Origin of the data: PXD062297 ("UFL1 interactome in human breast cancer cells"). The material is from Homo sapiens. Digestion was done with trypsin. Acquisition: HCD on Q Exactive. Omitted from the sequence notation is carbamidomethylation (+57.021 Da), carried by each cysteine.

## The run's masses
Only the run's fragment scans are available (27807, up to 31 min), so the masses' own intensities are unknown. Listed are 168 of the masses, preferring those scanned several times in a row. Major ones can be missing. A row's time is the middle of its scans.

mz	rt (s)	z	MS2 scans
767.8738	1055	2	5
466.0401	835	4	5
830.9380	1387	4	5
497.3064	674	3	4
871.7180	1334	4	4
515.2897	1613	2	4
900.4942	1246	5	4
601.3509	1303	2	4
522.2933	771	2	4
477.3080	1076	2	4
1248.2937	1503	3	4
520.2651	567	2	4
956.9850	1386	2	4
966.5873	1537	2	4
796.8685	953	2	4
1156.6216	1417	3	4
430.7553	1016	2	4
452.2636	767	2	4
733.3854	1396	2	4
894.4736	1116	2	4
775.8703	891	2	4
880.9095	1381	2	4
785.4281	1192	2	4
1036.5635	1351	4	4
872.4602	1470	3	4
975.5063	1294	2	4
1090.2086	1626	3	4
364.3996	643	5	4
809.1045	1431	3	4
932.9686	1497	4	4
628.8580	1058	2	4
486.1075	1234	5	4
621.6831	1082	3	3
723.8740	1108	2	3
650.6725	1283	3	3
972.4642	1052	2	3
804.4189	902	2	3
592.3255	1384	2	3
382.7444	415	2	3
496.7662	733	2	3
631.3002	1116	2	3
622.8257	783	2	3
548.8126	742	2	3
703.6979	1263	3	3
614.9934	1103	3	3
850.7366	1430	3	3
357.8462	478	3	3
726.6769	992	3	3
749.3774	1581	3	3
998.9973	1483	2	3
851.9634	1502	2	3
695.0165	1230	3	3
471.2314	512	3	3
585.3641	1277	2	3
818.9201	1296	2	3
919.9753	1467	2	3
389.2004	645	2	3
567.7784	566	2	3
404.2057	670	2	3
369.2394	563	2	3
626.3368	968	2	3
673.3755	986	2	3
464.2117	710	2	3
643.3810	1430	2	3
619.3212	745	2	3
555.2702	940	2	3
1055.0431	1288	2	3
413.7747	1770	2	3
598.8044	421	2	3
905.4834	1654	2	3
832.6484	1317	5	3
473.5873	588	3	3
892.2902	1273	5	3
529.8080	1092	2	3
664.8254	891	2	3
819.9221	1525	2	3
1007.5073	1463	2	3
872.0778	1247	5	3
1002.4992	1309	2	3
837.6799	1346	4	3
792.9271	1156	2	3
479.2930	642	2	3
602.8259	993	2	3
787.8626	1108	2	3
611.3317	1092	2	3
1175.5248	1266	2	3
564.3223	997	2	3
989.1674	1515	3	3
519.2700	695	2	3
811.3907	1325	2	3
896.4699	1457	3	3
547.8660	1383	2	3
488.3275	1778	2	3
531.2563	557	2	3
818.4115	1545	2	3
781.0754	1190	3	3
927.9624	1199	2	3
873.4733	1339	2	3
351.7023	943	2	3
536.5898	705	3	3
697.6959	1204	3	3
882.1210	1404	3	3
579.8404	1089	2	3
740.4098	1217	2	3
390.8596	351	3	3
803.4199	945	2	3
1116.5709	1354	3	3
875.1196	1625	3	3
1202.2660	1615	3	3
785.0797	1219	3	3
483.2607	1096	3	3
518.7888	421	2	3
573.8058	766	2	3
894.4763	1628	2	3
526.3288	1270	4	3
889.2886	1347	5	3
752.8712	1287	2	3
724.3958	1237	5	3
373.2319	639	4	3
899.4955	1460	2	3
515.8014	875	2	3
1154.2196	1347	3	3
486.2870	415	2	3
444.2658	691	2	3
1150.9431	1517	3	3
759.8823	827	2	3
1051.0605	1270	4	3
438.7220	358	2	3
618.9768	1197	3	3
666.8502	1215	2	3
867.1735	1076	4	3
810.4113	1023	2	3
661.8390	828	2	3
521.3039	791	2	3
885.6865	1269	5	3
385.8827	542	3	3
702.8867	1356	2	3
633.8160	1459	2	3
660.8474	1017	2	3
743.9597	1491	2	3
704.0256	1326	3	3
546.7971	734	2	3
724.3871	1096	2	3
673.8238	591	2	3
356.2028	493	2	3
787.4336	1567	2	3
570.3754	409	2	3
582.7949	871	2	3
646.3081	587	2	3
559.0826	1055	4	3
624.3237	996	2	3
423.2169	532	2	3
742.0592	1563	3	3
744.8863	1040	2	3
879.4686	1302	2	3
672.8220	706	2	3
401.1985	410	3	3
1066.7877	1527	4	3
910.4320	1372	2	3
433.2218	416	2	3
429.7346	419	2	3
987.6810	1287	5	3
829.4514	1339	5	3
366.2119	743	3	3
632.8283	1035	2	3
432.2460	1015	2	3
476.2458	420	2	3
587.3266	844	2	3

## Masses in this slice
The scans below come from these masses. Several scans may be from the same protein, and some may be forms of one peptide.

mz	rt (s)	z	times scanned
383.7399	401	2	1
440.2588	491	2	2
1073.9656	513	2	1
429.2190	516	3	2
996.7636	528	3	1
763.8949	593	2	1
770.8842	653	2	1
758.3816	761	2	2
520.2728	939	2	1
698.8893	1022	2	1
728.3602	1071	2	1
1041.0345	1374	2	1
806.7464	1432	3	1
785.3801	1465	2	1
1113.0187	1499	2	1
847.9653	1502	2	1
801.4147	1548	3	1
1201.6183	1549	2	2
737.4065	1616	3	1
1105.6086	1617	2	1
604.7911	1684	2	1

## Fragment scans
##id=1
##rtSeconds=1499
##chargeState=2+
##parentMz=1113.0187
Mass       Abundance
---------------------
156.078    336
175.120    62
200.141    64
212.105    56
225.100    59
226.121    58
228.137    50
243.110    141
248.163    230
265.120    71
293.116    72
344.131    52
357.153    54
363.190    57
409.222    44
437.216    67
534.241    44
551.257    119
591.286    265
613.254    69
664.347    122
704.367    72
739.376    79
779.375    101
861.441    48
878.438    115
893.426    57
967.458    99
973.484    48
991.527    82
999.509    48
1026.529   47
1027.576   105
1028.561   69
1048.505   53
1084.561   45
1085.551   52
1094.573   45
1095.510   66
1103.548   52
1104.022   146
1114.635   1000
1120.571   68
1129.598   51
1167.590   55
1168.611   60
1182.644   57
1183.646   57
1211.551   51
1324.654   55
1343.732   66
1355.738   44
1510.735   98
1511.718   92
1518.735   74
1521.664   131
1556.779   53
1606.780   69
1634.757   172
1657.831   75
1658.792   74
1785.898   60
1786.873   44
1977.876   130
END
Fragment assignments: y2 (248.163); a2 (265.120); b2 (293.116); PMD internal (344.131); y3 (363.190); y5 (591.286); y6 (704.367); y16^2 (893.426); y18^2 (1048.505); prec-18^2 (1104.022); y11 (1324.654); y13 (1510.735); b13 (1521.664); b14 (1634.757); b17 (1977.876)
Proposed peptides:
1) EYFGAFGEIENIELPMDTK with a sodium ion in place of a proton (+21.982 Da) (unlocalised) (90%)

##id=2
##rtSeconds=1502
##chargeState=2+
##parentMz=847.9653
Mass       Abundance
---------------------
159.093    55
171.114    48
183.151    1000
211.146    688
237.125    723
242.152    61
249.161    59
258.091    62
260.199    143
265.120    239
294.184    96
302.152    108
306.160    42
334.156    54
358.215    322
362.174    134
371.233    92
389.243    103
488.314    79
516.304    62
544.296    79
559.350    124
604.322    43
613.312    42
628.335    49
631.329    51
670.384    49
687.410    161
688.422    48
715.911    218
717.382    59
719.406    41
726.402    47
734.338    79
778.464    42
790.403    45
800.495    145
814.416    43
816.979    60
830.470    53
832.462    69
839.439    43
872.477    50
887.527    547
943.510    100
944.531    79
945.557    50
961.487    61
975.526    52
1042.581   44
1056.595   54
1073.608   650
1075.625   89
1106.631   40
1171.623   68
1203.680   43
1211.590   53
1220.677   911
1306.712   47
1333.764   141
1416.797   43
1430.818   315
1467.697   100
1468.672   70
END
Fragment assignments: b9-18 (832.462); prec-17^2 (839.439); y13-17 (1211.590)
Proposed peptides:
1) RPGRSPGAAPSSVSRGR (35%)
2) another sequence or form (65%)

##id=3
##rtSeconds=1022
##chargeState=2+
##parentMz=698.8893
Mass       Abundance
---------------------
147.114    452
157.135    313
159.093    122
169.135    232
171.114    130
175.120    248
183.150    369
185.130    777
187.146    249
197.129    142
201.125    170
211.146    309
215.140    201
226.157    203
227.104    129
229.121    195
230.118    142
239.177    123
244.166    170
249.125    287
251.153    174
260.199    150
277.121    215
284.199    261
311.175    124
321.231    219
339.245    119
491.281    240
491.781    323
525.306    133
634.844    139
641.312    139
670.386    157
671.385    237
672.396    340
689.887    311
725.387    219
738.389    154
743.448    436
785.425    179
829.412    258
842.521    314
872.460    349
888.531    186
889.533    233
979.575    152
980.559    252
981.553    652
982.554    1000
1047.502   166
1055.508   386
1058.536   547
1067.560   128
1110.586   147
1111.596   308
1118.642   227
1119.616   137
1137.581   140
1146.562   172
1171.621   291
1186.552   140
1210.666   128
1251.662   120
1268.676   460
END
Fragment assignments: y1 (147.114); imm(W) (159.093); b2 (226.157); y2 (260.199); b3-18 (321.231); b3 (339.245); y10^2 (634.844); b5 (672.396); prec-18^2 (689.887); y6 (725.387); y7 (872.460); y8 (1058.536); b9 (1137.581); y9 (1171.621); y10-17 (1251.662); y10 (1268.676)
Proposed peptides:
1) KPLWFYNTSLK (99%)

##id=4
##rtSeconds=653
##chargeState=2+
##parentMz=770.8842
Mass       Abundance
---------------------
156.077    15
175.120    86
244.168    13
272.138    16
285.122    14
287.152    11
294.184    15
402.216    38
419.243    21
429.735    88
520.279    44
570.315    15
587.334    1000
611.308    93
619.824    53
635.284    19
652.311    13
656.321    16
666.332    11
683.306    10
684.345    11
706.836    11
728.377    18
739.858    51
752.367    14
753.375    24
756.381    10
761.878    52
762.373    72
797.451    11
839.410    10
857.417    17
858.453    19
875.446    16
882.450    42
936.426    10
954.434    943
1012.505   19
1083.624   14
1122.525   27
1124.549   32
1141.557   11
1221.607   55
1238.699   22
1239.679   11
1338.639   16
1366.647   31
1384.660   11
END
Fragment assignments: y1 (175.120); DR internal (272.138); b3-18 (285.122); y3-17 (402.216); y3 (419.243); y7^2 (429.735); y5 (587.334); y11-17^2 (611.308); y11^2 (619.824); PPADRD internal (652.311); b7 (683.306); y6-18 (684.345); prec-18^2 (761.878); prec-17^2 (762.373); b8 (839.410); b9-18 (936.426); b9 (954.434); b11 (1122.525); y10-17 (1124.549); y11-17 (1221.607); b13 (1366.647)
Proposed peptides:
1) SSQPPADRDPAPFR (99%)

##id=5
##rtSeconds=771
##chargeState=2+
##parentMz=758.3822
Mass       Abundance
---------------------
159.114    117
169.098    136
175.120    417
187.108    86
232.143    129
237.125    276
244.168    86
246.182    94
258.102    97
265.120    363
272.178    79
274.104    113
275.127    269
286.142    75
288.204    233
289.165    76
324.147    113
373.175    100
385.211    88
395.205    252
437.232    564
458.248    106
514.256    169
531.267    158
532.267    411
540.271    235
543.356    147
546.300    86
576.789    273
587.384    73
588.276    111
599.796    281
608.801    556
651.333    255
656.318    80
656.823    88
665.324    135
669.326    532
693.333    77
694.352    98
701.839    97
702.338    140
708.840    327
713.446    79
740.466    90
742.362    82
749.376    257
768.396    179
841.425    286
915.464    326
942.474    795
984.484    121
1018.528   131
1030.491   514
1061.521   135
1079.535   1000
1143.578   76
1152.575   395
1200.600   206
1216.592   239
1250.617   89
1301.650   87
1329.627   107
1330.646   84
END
Fragment assignments: a2 (159.114); b2-18 (169.098); y1 (175.120); b2 (187.108); y2 (232.143); SEG internal (274.104); GID internal (286.142); b4 (373.175); y3 (395.205); y4-18 (514.256); y4 (532.267); y11-18^2 (656.318); y11-18^2+i (656.823); y11^2 (665.324); y5 (669.326); y12^2 (708.840); prec-18^2 (749.376); y6 (768.396); y7 (915.464); b9 (984.484); y8 (1030.491); y9 (1143.578); y10 (1200.600)
Proposed peptides:
1) VSEGIDFVHHYGR (90%)

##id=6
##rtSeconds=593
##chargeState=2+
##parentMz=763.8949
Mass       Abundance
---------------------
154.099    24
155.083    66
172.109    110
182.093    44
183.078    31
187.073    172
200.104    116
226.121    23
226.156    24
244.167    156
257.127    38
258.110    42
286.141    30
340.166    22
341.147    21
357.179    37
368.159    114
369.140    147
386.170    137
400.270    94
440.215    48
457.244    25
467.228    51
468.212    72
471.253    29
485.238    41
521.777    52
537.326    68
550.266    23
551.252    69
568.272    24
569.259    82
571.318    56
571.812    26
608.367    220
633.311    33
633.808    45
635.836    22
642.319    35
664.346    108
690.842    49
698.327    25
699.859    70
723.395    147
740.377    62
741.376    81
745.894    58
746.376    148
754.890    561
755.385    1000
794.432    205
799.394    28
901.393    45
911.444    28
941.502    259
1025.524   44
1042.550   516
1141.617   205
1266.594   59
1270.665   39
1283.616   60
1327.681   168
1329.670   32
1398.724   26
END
Fragment assignments: a2 (172.109); b2-18 (182.093); b2-17 (183.078); GE internal (187.073); b2 (200.104); y2-18 (226.156); y2 (244.167); b3 (257.127); AGE internal (258.110); GEV internal (286.141); AGEV internal (357.179); b4-18 (368.159); b4-17 (369.140); b4 (386.170); y3 (400.270); a5 (457.244); b5-18 (467.228); b5-17 (468.212); y8^2 (471.253); b5 (485.238); y9^2 (521.777); y4 (537.326); b6-18 (568.272); b6-17 (569.259); y10^2 (571.318); y5 (608.367); b12-18^2 (633.311); b12-17^2 (633.808); y11^2 (635.836); b12^2 (642.319); y12^2 (664.346); b13^2 (690.842); y13^2 (699.859); y6 (723.395); prec-18^2 (754.890); prec-17^2 (755.385); y7 (794.432); y8 (941.502); y9-17 (1025.524); y9 (1042.550); y10 (1141.617); b12-17 (1266.594); y11 (1270.665); b12 (1283.616); y12 (1327.681); y13 (1398.724)
Proposed peptides:
1) QAGEVTFADAHRPK (99%)

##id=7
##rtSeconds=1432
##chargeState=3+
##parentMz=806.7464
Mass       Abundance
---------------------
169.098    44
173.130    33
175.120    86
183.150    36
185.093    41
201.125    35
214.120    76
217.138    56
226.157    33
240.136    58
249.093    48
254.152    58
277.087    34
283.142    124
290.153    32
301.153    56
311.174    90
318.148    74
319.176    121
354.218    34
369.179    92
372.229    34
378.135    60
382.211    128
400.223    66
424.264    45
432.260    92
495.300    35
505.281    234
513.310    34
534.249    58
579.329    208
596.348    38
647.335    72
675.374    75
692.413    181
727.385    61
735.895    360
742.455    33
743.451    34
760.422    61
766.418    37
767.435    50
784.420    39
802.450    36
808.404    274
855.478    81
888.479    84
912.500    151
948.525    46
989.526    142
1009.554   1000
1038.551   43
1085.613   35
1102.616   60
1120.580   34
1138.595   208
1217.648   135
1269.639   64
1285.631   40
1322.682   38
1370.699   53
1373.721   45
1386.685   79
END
Fragment assignments: VT-28 internal (173.130); y1 (175.120); VT internal (201.125); b3 (214.120); b4-18 (283.142); b4 (301.153); PGY internal (318.148); y3 (319.176); a5 (372.229); b5-18 (382.211); b5 (400.223); y4 (432.260); b6-18 (495.300); y9^2 (505.281); b6 (513.310); y5 (579.329); b7-18 (596.348); y6 (692.413); b9-18 (784.420); y7 (855.478); y8 (912.500); y9 (1009.554); y10-18 (1120.580); y10 (1138.595); y11 (1269.639); y12 (1370.699)
Proposed peptides:
1) AAASVLTTSM(+15.99)VTMEPGYLFLGSR (60%)
2) AAASVLTTSMVTM(+15.99)EPGYLFLGSR (40%)
The doubt is over which residue is modified.

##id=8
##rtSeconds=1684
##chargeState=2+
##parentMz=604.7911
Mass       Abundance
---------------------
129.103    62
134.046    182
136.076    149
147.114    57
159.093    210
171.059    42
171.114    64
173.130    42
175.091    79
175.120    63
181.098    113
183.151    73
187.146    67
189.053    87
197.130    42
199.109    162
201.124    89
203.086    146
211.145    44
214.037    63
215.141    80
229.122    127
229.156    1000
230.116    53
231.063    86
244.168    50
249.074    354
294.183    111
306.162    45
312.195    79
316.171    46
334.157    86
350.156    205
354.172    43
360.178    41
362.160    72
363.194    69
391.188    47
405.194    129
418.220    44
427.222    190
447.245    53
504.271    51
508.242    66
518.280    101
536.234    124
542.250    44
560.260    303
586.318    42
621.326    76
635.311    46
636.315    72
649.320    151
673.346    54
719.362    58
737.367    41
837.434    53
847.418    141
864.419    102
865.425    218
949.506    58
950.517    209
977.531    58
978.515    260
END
Fragment assignments: y1 (134.046); imm(W) (159.093); a2 (175.091); b2 (203.086); y2-18 (231.063); y2 (249.074); LPT-18 internal (294.183); LPT internal (312.195); b3 (350.156); y3 (362.160); AFW internal (405.194); PTID internal (427.222); FWL internal (447.245); a4 (508.242); AFWL internal (518.280); b4 (536.234); y5-18 (542.250); y5 (560.260); a5 (621.326); b5 (649.320); y6 (673.346); b7 (847.418)
Proposed peptides:
1) MAFWLPTIDD (99%)

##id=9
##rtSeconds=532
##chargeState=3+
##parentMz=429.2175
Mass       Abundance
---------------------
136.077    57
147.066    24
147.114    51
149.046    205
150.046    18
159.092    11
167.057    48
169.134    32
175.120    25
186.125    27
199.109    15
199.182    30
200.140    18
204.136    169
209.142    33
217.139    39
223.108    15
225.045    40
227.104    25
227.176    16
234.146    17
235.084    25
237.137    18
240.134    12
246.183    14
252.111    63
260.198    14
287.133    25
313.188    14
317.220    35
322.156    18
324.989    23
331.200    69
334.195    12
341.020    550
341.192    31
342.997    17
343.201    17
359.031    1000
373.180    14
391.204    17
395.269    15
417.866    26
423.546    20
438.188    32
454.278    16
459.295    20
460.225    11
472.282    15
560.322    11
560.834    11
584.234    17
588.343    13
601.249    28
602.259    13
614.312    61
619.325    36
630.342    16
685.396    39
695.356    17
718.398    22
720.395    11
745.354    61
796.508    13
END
Fragment assignments: imm(Y) (136.077); y1 (147.114); imm(W) (159.092); y2 (234.146); b2-17 (235.084); b2 (252.111); y3-18 (313.188); y3 (331.200); y6-18^2 (334.195); y6^2 (343.201); y9^3 (391.204); prec-17^3 (423.546); b3 (438.188); y4 (459.295); b4-17 (584.234); y5 (588.343); b4 (601.249); y6 (685.396)
Proposed peptides:
1) NHWYPEKPSK (90%)

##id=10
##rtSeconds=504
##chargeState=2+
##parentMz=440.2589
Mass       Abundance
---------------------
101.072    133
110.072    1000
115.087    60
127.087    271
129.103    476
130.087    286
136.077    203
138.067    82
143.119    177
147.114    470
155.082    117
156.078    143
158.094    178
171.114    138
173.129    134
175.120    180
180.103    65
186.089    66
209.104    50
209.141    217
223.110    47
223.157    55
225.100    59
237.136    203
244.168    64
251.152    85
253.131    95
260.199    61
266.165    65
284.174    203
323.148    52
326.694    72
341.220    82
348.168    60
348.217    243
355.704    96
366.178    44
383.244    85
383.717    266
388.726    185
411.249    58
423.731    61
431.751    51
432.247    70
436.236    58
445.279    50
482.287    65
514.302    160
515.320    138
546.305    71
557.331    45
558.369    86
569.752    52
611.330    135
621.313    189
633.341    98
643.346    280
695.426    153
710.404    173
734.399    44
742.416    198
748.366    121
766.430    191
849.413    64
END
Fragment assignments: imm(H) (110.072); y1-18 (129.103); y1-17 (130.087); a2 (143.119); y1 (147.114); b2 (171.114); y2 (260.199); y6^2 (326.694); y8^2 (383.717); prec-17^2 (431.751); y5 (515.320); y8 (766.430)
Proposed peptides:
1) IGGHGPTLK (99%)
Probably co-isolated: NAHLNALK, 2+, precursor 440.76. Ions: b2 (186.089); b3 (323.148); b4 (436.236); y4 (445.279); b6 (621.313); y6 (695.426); b7 (734.399)

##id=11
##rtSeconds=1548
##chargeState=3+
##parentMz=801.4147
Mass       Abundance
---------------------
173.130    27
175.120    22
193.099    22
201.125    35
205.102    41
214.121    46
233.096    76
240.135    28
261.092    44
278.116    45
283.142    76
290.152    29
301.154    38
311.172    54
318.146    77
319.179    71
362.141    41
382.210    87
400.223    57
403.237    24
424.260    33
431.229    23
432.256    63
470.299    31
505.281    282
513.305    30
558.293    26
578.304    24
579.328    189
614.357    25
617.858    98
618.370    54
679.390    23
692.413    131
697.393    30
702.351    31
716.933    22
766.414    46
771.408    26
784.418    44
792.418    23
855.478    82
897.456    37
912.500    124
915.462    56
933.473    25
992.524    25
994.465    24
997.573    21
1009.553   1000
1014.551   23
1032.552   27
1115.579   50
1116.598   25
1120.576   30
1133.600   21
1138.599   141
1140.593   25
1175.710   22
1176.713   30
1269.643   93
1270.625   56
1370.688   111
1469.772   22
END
Fragment assignments: VT-28 internal (173.130); y1 (175.120); VT internal (201.125); TM-28 internal (205.102); b3 (214.121); TM internal (233.096); ME internal (261.092); b4-18 (283.142); b4 (301.154); PGY internal (318.146); y3 (319.179); TME internal (362.141); b5-18 (382.210); b5 (400.223); PGYL internal (431.229); y4 (432.256); y9^2 (505.281); b6 (513.305); PGYLF internal (578.304); y5 (579.328); b7 (614.357); y6 (692.413); b8-18 (697.393); b9-18 (784.418); y7 (855.478); y8 (912.500); b10-18 (915.462); b10 (933.473); y9-17 (992.524); y9 (1009.553); b11-18 (1014.551); b11 (1032.552); b12-18 (1115.579); y10-18 (1120.576); b12 (1133.600); y10 (1138.599); y11 (1269.643); y12 (1370.688); y13 (1469.772)
Proposed peptides:
1) AAASVLTTSMVTMEPGYLFLGSR (99%)

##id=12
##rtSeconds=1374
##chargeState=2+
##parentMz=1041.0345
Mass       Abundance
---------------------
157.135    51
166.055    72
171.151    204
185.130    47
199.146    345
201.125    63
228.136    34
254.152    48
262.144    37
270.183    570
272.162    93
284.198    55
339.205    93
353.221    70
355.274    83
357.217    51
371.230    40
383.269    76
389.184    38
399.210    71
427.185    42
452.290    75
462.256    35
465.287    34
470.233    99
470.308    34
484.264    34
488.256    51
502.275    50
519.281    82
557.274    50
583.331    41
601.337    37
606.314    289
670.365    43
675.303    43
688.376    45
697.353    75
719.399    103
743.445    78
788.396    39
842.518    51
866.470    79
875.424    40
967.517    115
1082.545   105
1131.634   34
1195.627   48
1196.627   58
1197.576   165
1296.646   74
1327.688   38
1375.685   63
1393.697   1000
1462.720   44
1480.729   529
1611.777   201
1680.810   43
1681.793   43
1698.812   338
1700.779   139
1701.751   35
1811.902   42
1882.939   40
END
Fragment assignments: AL-28 internal (157.135); a2 (171.151); AL internal (185.130); b2 (199.146); LS internal (201.125); ALS-18 internal (254.152); y2 (262.144); b3 (270.183); ALS internal (272.162); VAL internal (284.198); a4 (355.274); y3-18 (357.217); VALS internal (371.230); b4 (383.269); PVDD internal (427.185); b5-18 (452.290); y4 (462.256); y5 (519.281); b6-18 (583.331); b6 (601.337); y6 (606.314); b7-18 (670.365); PVDDTF internal (675.303); b7 (688.376); y13^2 (697.353); y7 (719.399); y8 (866.470); y9 (967.517); y10 (1082.545); y11 (1197.576); y12 (1296.646); y13-18 (1375.685); y13 (1393.697); y14-18 (1462.720); y14 (1480.729); y15 (1611.777); y16 (1698.812); y17 (1811.902); y18 (1882.939)
Proposed peptides:
1) VVALSMSPVDDTFISGSLDK (99%)

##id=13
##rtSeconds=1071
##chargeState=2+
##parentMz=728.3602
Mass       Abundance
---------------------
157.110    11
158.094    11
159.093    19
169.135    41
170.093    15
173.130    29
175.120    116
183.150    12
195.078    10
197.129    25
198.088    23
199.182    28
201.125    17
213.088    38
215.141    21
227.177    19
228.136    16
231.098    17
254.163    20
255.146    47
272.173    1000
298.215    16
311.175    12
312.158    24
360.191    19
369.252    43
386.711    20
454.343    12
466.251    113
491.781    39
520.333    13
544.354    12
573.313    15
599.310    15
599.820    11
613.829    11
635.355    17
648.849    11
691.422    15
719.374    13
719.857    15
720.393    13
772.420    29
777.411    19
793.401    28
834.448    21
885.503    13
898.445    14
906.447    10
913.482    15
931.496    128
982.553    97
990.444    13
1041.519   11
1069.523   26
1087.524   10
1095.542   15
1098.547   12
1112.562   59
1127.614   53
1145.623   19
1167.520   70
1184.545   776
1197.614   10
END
Fragment assignments: y1-18 (157.110); y1-17 (158.094); y1 (175.120); DP internal (213.088); y2-18 (254.163); y2-17 (255.146); y2 (272.173); b7 (793.401); a9 (1041.519); b9 (1069.523); b10-17 (1167.520); b10 (1184.545)
Proposed peptides:
1) RGFGFVEFEDPR (90%)

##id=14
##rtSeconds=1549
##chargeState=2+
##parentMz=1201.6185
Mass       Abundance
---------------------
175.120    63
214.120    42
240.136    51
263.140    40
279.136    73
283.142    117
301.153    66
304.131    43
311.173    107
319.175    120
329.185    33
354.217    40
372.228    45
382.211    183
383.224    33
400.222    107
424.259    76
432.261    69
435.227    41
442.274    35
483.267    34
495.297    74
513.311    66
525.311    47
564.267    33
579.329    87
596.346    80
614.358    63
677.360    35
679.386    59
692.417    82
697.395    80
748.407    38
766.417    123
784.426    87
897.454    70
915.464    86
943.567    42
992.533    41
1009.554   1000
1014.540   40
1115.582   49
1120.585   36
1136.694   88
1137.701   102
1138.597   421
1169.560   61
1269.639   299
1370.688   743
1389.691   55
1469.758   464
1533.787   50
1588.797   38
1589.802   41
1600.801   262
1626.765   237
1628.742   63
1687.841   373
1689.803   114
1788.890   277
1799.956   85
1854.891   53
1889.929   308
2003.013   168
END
Same neutral mass as scan 11, at another charge and at about the same time. The peaks in common include that scan's y4, y5, y6, y9, y10, y11, y12 and y13.
Fragment assignments: y1 (175.120); b3 (214.120); b4-18 (283.142); b4 (301.153); y3 (319.175); AASV internal (329.185); a5 (372.228); b5-18 (382.211); b5 (400.222); y4 (432.261); b6-18 (495.297); b6 (513.311); y5 (579.329); b7-18 (596.346); b7 (614.358); y6 (692.417); b8-18 (697.395); b9-18 (784.426); b10-18 (915.464); y9-17 (992.533); y9 (1009.554); b11-18 (1014.540); b12-18 (1115.582); y10-18 (1120.585); y10 (1138.597); y11 (1269.639); y12 (1370.688); y13 (1469.758); y14 (1600.801); y15 (1687.841); y16 (1788.890); y17 (1889.929); y18 (2003.013)
Proposed peptides:
1) AAASVLTTSMVTMEPGYLFLGSR (99%)

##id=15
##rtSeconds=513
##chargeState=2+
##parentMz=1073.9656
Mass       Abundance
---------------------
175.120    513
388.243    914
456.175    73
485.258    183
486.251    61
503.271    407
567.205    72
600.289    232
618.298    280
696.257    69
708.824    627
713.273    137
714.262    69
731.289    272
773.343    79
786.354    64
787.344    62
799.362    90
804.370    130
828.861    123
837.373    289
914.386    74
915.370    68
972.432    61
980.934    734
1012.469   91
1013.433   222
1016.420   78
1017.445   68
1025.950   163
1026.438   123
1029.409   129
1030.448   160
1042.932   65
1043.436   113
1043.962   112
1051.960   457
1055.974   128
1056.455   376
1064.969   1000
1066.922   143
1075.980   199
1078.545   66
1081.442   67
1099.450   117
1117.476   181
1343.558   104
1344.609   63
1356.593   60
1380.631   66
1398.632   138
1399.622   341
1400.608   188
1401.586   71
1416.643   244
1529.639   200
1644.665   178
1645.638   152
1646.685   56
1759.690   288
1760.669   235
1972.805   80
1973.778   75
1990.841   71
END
Fragment assignments: y1 (175.120); y3 (388.243); b5-18 (456.175); y4-18 (485.258); y4-17 (486.251); y4 (503.271); y5-18 (600.289); y5 (618.298); y13^2 (708.824); b7-18 (713.273); b7-17 (714.262); b7 (731.289); y14^2 (773.343); y7-18 (786.354); y7-17 (787.344); y7 (804.370); y15-17^2 (828.861); y15^2 (837.373); b9 (915.370); y18-17^2 (972.432); y18^2 (980.934); y9-17 (1013.433); b10 (1016.420); y9 (1030.448); prec-18^2 (1064.969); b11-18 (1099.450); b11 (1117.476); b13 (1343.558); y13-18 (1398.632); y13-17 (1399.622); y13 (1416.643); b15 (1529.639); b16 (1644.665); b17 (1759.690); b19 (1972.805)
Proposed peptides:
1) GEGTEQEPSTTPEADDDGRR (99%)

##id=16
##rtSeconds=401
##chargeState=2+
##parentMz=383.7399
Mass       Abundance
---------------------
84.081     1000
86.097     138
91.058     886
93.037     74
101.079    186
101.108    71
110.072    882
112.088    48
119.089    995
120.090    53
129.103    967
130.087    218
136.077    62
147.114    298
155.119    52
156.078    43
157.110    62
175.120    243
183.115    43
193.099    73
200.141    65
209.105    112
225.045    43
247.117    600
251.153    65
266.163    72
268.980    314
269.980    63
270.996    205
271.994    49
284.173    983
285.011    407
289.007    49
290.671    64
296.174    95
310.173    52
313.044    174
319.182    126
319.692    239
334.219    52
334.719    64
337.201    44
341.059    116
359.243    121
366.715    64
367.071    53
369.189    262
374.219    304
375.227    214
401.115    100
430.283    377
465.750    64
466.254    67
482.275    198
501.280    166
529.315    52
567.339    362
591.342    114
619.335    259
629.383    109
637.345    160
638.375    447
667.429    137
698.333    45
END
Fragment assignments: imm(K-17) (84.081); imm(L/I) (86.097); a1 (101.108); imm(H) (110.072); imm(R-17) (112.088); y1-18 (157.110); y1 (175.120); b2-17 (183.115); b2 (200.141); y5^2 (284.173); y6^2 (319.692); b3 (337.201); y3 (359.243); prec-17^2 (375.227); y4 (430.283); y5 (567.339); y6 (638.375)
Proposed peptides:
1) KAHAAIR (99%)

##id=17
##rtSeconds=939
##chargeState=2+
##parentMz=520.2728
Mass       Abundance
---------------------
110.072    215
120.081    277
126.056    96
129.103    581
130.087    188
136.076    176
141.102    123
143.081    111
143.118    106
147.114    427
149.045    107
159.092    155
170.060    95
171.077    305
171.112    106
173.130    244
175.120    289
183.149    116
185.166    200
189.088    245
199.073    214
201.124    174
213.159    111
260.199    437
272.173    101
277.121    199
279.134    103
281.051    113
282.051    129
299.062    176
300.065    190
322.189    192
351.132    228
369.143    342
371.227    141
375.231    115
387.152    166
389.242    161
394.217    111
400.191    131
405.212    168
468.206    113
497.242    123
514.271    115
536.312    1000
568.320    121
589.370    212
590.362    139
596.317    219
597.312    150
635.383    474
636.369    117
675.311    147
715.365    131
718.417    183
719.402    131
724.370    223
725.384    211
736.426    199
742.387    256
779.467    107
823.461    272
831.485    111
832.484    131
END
Fragment assignments: imm(F) (120.081); y1-18 (129.103); y1-17 (130.087); y1 (147.114); a2 (189.088); b2-18 (199.073); y2 (260.199); b4-18 (387.152); y3 (389.242); y4 (536.312); y5 (635.383); y6-18 (718.417); y6-17 (719.402); y6 (736.426); y7 (823.461)
Proposed peptides:
1) ESSTVFELK (99%)

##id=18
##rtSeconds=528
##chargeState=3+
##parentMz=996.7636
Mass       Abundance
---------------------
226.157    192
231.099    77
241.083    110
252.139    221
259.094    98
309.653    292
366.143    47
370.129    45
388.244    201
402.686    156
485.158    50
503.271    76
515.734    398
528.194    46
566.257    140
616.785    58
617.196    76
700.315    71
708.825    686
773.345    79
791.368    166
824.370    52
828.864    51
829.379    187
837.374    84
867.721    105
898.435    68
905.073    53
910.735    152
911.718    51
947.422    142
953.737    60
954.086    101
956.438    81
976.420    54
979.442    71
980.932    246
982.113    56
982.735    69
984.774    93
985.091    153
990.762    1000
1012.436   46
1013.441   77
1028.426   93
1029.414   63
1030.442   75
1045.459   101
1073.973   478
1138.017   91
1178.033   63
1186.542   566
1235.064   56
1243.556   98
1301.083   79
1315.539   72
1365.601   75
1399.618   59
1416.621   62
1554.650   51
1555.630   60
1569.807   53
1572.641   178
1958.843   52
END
Against scan 15, this peptide measures about 841.35 Da heavier. The peaks in common include scan 15's y3, y4, y13, y13^2, y14^2, y15^2 and y18^2. Shifted by that mass: that scan's b7 to 1572.641 (b14 here), b11 to 1958.843 (b18 here).
Fragment assignments: PK internal (226.157); a2 (231.099); b2-18 (241.083); y4^2 (252.139); b2 (259.094); y5^2 (309.653); b3-18 (370.129); y3 (388.244); y7^2 (402.686); b4-18 (485.158); y4 (503.271); y9^2 (515.734); PEADD internal (528.194); y10^2 (566.257); y11^2 (616.785); y13-17^2 (700.315); y13^2 (708.825); y14^2 (773.345); y15-17^2 (828.864); y15^2 (837.374); y24^3 (867.721); y25^3 (910.735); y18^2 (980.932); prec-18^3 (990.762); y9-18 (1012.436); y9-17 (1013.441); b9 (1028.426); y19^2 (1045.459); y20^2 (1073.973); y21^2 (1138.017); y22-17^2 (1178.033); y22^2 (1186.542); y23-17^2 (1235.064); y23^2 (1243.556); y24^2 (1301.083); b12 (1315.539); y25^2 (1365.601); y13-17 (1399.618); y13 (1416.621); b14-18 (1554.650); b14-17 (1555.630); b14 (1572.641); b18 (1958.843)
Proposed peptides:
1) EEEDNPKGEGTEQEPSTTPEADDDGRR (99%)

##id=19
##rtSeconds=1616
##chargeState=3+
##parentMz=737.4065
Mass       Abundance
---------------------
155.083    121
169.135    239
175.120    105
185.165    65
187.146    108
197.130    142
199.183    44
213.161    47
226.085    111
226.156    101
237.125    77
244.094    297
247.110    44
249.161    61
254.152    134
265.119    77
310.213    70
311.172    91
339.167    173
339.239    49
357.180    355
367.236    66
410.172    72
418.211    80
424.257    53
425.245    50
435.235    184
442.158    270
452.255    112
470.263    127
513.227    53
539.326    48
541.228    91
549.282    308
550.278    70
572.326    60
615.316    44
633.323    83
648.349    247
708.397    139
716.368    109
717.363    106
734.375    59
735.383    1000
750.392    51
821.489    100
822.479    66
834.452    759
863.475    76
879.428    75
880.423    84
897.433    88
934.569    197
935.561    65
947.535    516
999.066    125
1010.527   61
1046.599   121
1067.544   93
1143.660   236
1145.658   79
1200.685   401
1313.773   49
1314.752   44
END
Fragment assignments: GP internal (155.083); PV-28 internal (169.135); y1 (175.120); VL-28 internal (185.165); PV internal (197.130); VL internal (213.161); b2-18 (226.085); YT-28 internal (237.125); b2 (244.094); YT-18 internal (247.110); GPV internal (254.152); YT internal (265.119); PVL internal (310.213); VNP internal (311.172); b3-18 (339.167); b3 (357.180); IGPV internal (367.236); y3-17 (418.211); y3 (435.235); b4-18 (452.255); b4 (470.263); y4 (549.282); y10^2 (572.326); b5-18 (615.316); b5 (633.323); y5 (648.349); b6-18 (716.368); y6-18 (717.363); b6 (734.375); y6 (735.383); y7 (834.452); b7-18 (879.428); b7-17 (880.423); b7 (897.433); y8 (947.535); b8 (1010.527); y9 (1046.599); b9 (1067.544); y10 (1143.660); y11 (1200.685); y12 (1313.773)
Proposed peptides:
1) ENLIYTYIGPVLVSVNPYR (99%)

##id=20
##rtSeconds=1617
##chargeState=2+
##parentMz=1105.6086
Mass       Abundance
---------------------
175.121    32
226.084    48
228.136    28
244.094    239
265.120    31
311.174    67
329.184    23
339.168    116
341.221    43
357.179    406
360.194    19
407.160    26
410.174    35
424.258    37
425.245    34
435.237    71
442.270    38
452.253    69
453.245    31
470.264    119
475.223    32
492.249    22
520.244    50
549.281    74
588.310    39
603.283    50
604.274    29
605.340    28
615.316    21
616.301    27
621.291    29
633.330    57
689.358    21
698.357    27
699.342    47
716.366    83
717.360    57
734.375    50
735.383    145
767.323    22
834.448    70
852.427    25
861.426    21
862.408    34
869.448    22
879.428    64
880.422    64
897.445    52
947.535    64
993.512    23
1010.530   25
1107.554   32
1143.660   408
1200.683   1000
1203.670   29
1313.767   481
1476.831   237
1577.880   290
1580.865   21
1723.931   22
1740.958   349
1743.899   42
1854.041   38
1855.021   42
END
Same neutral mass as scan 19, in a different charge state and at about the same time. Shared peaks include scan 19's y3, y4, y6, y7, y8, y10, y11 and y12.
Fragment assignments: y1 (175.121); b2-18 (226.084); NL internal (228.136); b2 (244.094); YT internal (265.120); VNP internal (311.174); a3 (329.184); b3-18 (339.168); NLI internal (341.221); b3 (357.179); y3 (435.237); a4 (442.270); b4-18 (452.253); b4 (470.264); y4 (549.281); b5-18 (615.316); b5-17 (616.301); b5 (633.330); b6-18 (716.366); b6 (734.375); y6 (735.383); y7 (834.448); a7 (869.448); b7-18 (879.428); b7-17 (880.422); b7 (897.445); y8 (947.535); b8 (1010.530); y10 (1143.660); y11 (1200.683); y12 (1313.767); y13 (1476.831); y14 (1577.880); y15-17 (1723.931); y15 (1740.958); y16 (1854.041); b17-18 (1855.021)
Proposed peptides:
1) ENLIYTYIGPVLVSVNPYR (99%)

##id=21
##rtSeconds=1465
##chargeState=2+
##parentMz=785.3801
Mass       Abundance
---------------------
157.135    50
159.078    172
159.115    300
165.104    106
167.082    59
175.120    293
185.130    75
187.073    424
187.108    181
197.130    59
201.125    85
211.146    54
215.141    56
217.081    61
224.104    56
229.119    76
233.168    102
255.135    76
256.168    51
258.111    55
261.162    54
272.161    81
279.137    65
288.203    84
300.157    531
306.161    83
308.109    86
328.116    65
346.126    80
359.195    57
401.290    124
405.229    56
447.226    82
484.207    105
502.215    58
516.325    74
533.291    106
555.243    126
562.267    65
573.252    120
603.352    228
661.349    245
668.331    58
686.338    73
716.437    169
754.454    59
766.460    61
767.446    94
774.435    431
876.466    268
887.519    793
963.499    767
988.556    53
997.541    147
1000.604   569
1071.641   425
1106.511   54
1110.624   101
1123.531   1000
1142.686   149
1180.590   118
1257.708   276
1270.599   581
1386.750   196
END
Fragment assignments: AL-28 internal (157.135); a2 (159.078); y1 (175.120); AL internal (185.130); b2 (187.073); LS internal (201.125); DI internal (229.119); LF-28 internal (233.168); LF internal (261.162); a3 (272.161); y2 (288.203); b3 (300.157); FC internal (308.109); y3 (401.290); b4 (447.226); y9^2 (562.267); y5 (603.352); y6 (716.437); y7 (876.466); y8 (963.499); y9-17 (1106.511); y9 (1123.531); y10 (1270.599)
Proposed peptides:
1) DALFCSCLSDILR (99%)

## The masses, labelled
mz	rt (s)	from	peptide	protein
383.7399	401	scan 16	KAHAAIR	RPL5
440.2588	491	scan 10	IGGHGPTLK	TXNRD1
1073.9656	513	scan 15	GEGTEQEPSTTPEADDDGRR	CPSF1
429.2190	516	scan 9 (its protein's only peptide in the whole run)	NHWYPEKPSK	BTG3 (rests on one peptide)
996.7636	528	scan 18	EEEDNPKGEGTEQEPSTTPEADDDGRR	CPSF1
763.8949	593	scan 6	QAGEVTFADAHRPK	SRSF5
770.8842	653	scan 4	SSQPPADRDPAPFR	CPSF1
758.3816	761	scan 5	VSEGIDFVHHYGR	ERCC2
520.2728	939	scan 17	ESSTVFELK	ELOB
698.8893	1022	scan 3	KPLWFYNTSLK	RHOBTB3
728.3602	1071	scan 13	RGFGFVEFEDPR	SRSF5
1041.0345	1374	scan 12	VVALSMSPVDDTFISGSLDK	WDR82
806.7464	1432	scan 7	AAASVLTTSM(+15.99)VTMEPGYLFLGSR (site uncertain)	CPSF1
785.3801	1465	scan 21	DALFCSCLSDILR	RHOBTB3
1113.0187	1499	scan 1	EYFGAFGEIENIELPMDTK and a sodium ion in place of a proton (+21.982 Da), position not fixed by the fragments	HNRNPDL
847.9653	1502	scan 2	RPGRSPGAAPSSVSRGR (only a guess)	-
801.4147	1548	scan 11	AAASVLTTSMVTMEPGYLFLGSR	CPSF1
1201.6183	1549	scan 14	AAASVLTTSMVTMEPGYLFLGSR	CPSF1
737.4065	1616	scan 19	ENLIYTYIGPVLVSVNPYR	MYO1C
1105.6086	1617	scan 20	ENLIYTYIGPVLVSVNPYR	MYO1C
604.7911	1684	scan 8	MAFWLPTIDD	WDR82

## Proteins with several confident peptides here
- Scans 3 and 21: 2 peptides of Rho-related BTB domain-containing protein 3 (RHOBTB3, O94955). These scans cover residues 333-345 and 401-411 of its 611 residues.
- Scans 4, 7, 11, 14, 15 and 18: 4 peptides of Cleavage and polyadenylation specificity factor subunit 1 (CPSF1, Q10570). These scans cover residues 365-387, 545-571 and 765-778 of its 1443 residues.
- Scans 6 and 13: 2 peptides of Serine/arginine-rich splicing factor 5 (SRSF5, Q13243). These scans cover residues 37-48 and 130-143 of its 272 residues.
- Scans 8 and 12: 2 peptides of WD repeat-containing protein 82 (WDR82, Q6UXN9). These scans cover residues 110-129 and 304-313 of its 313 residues.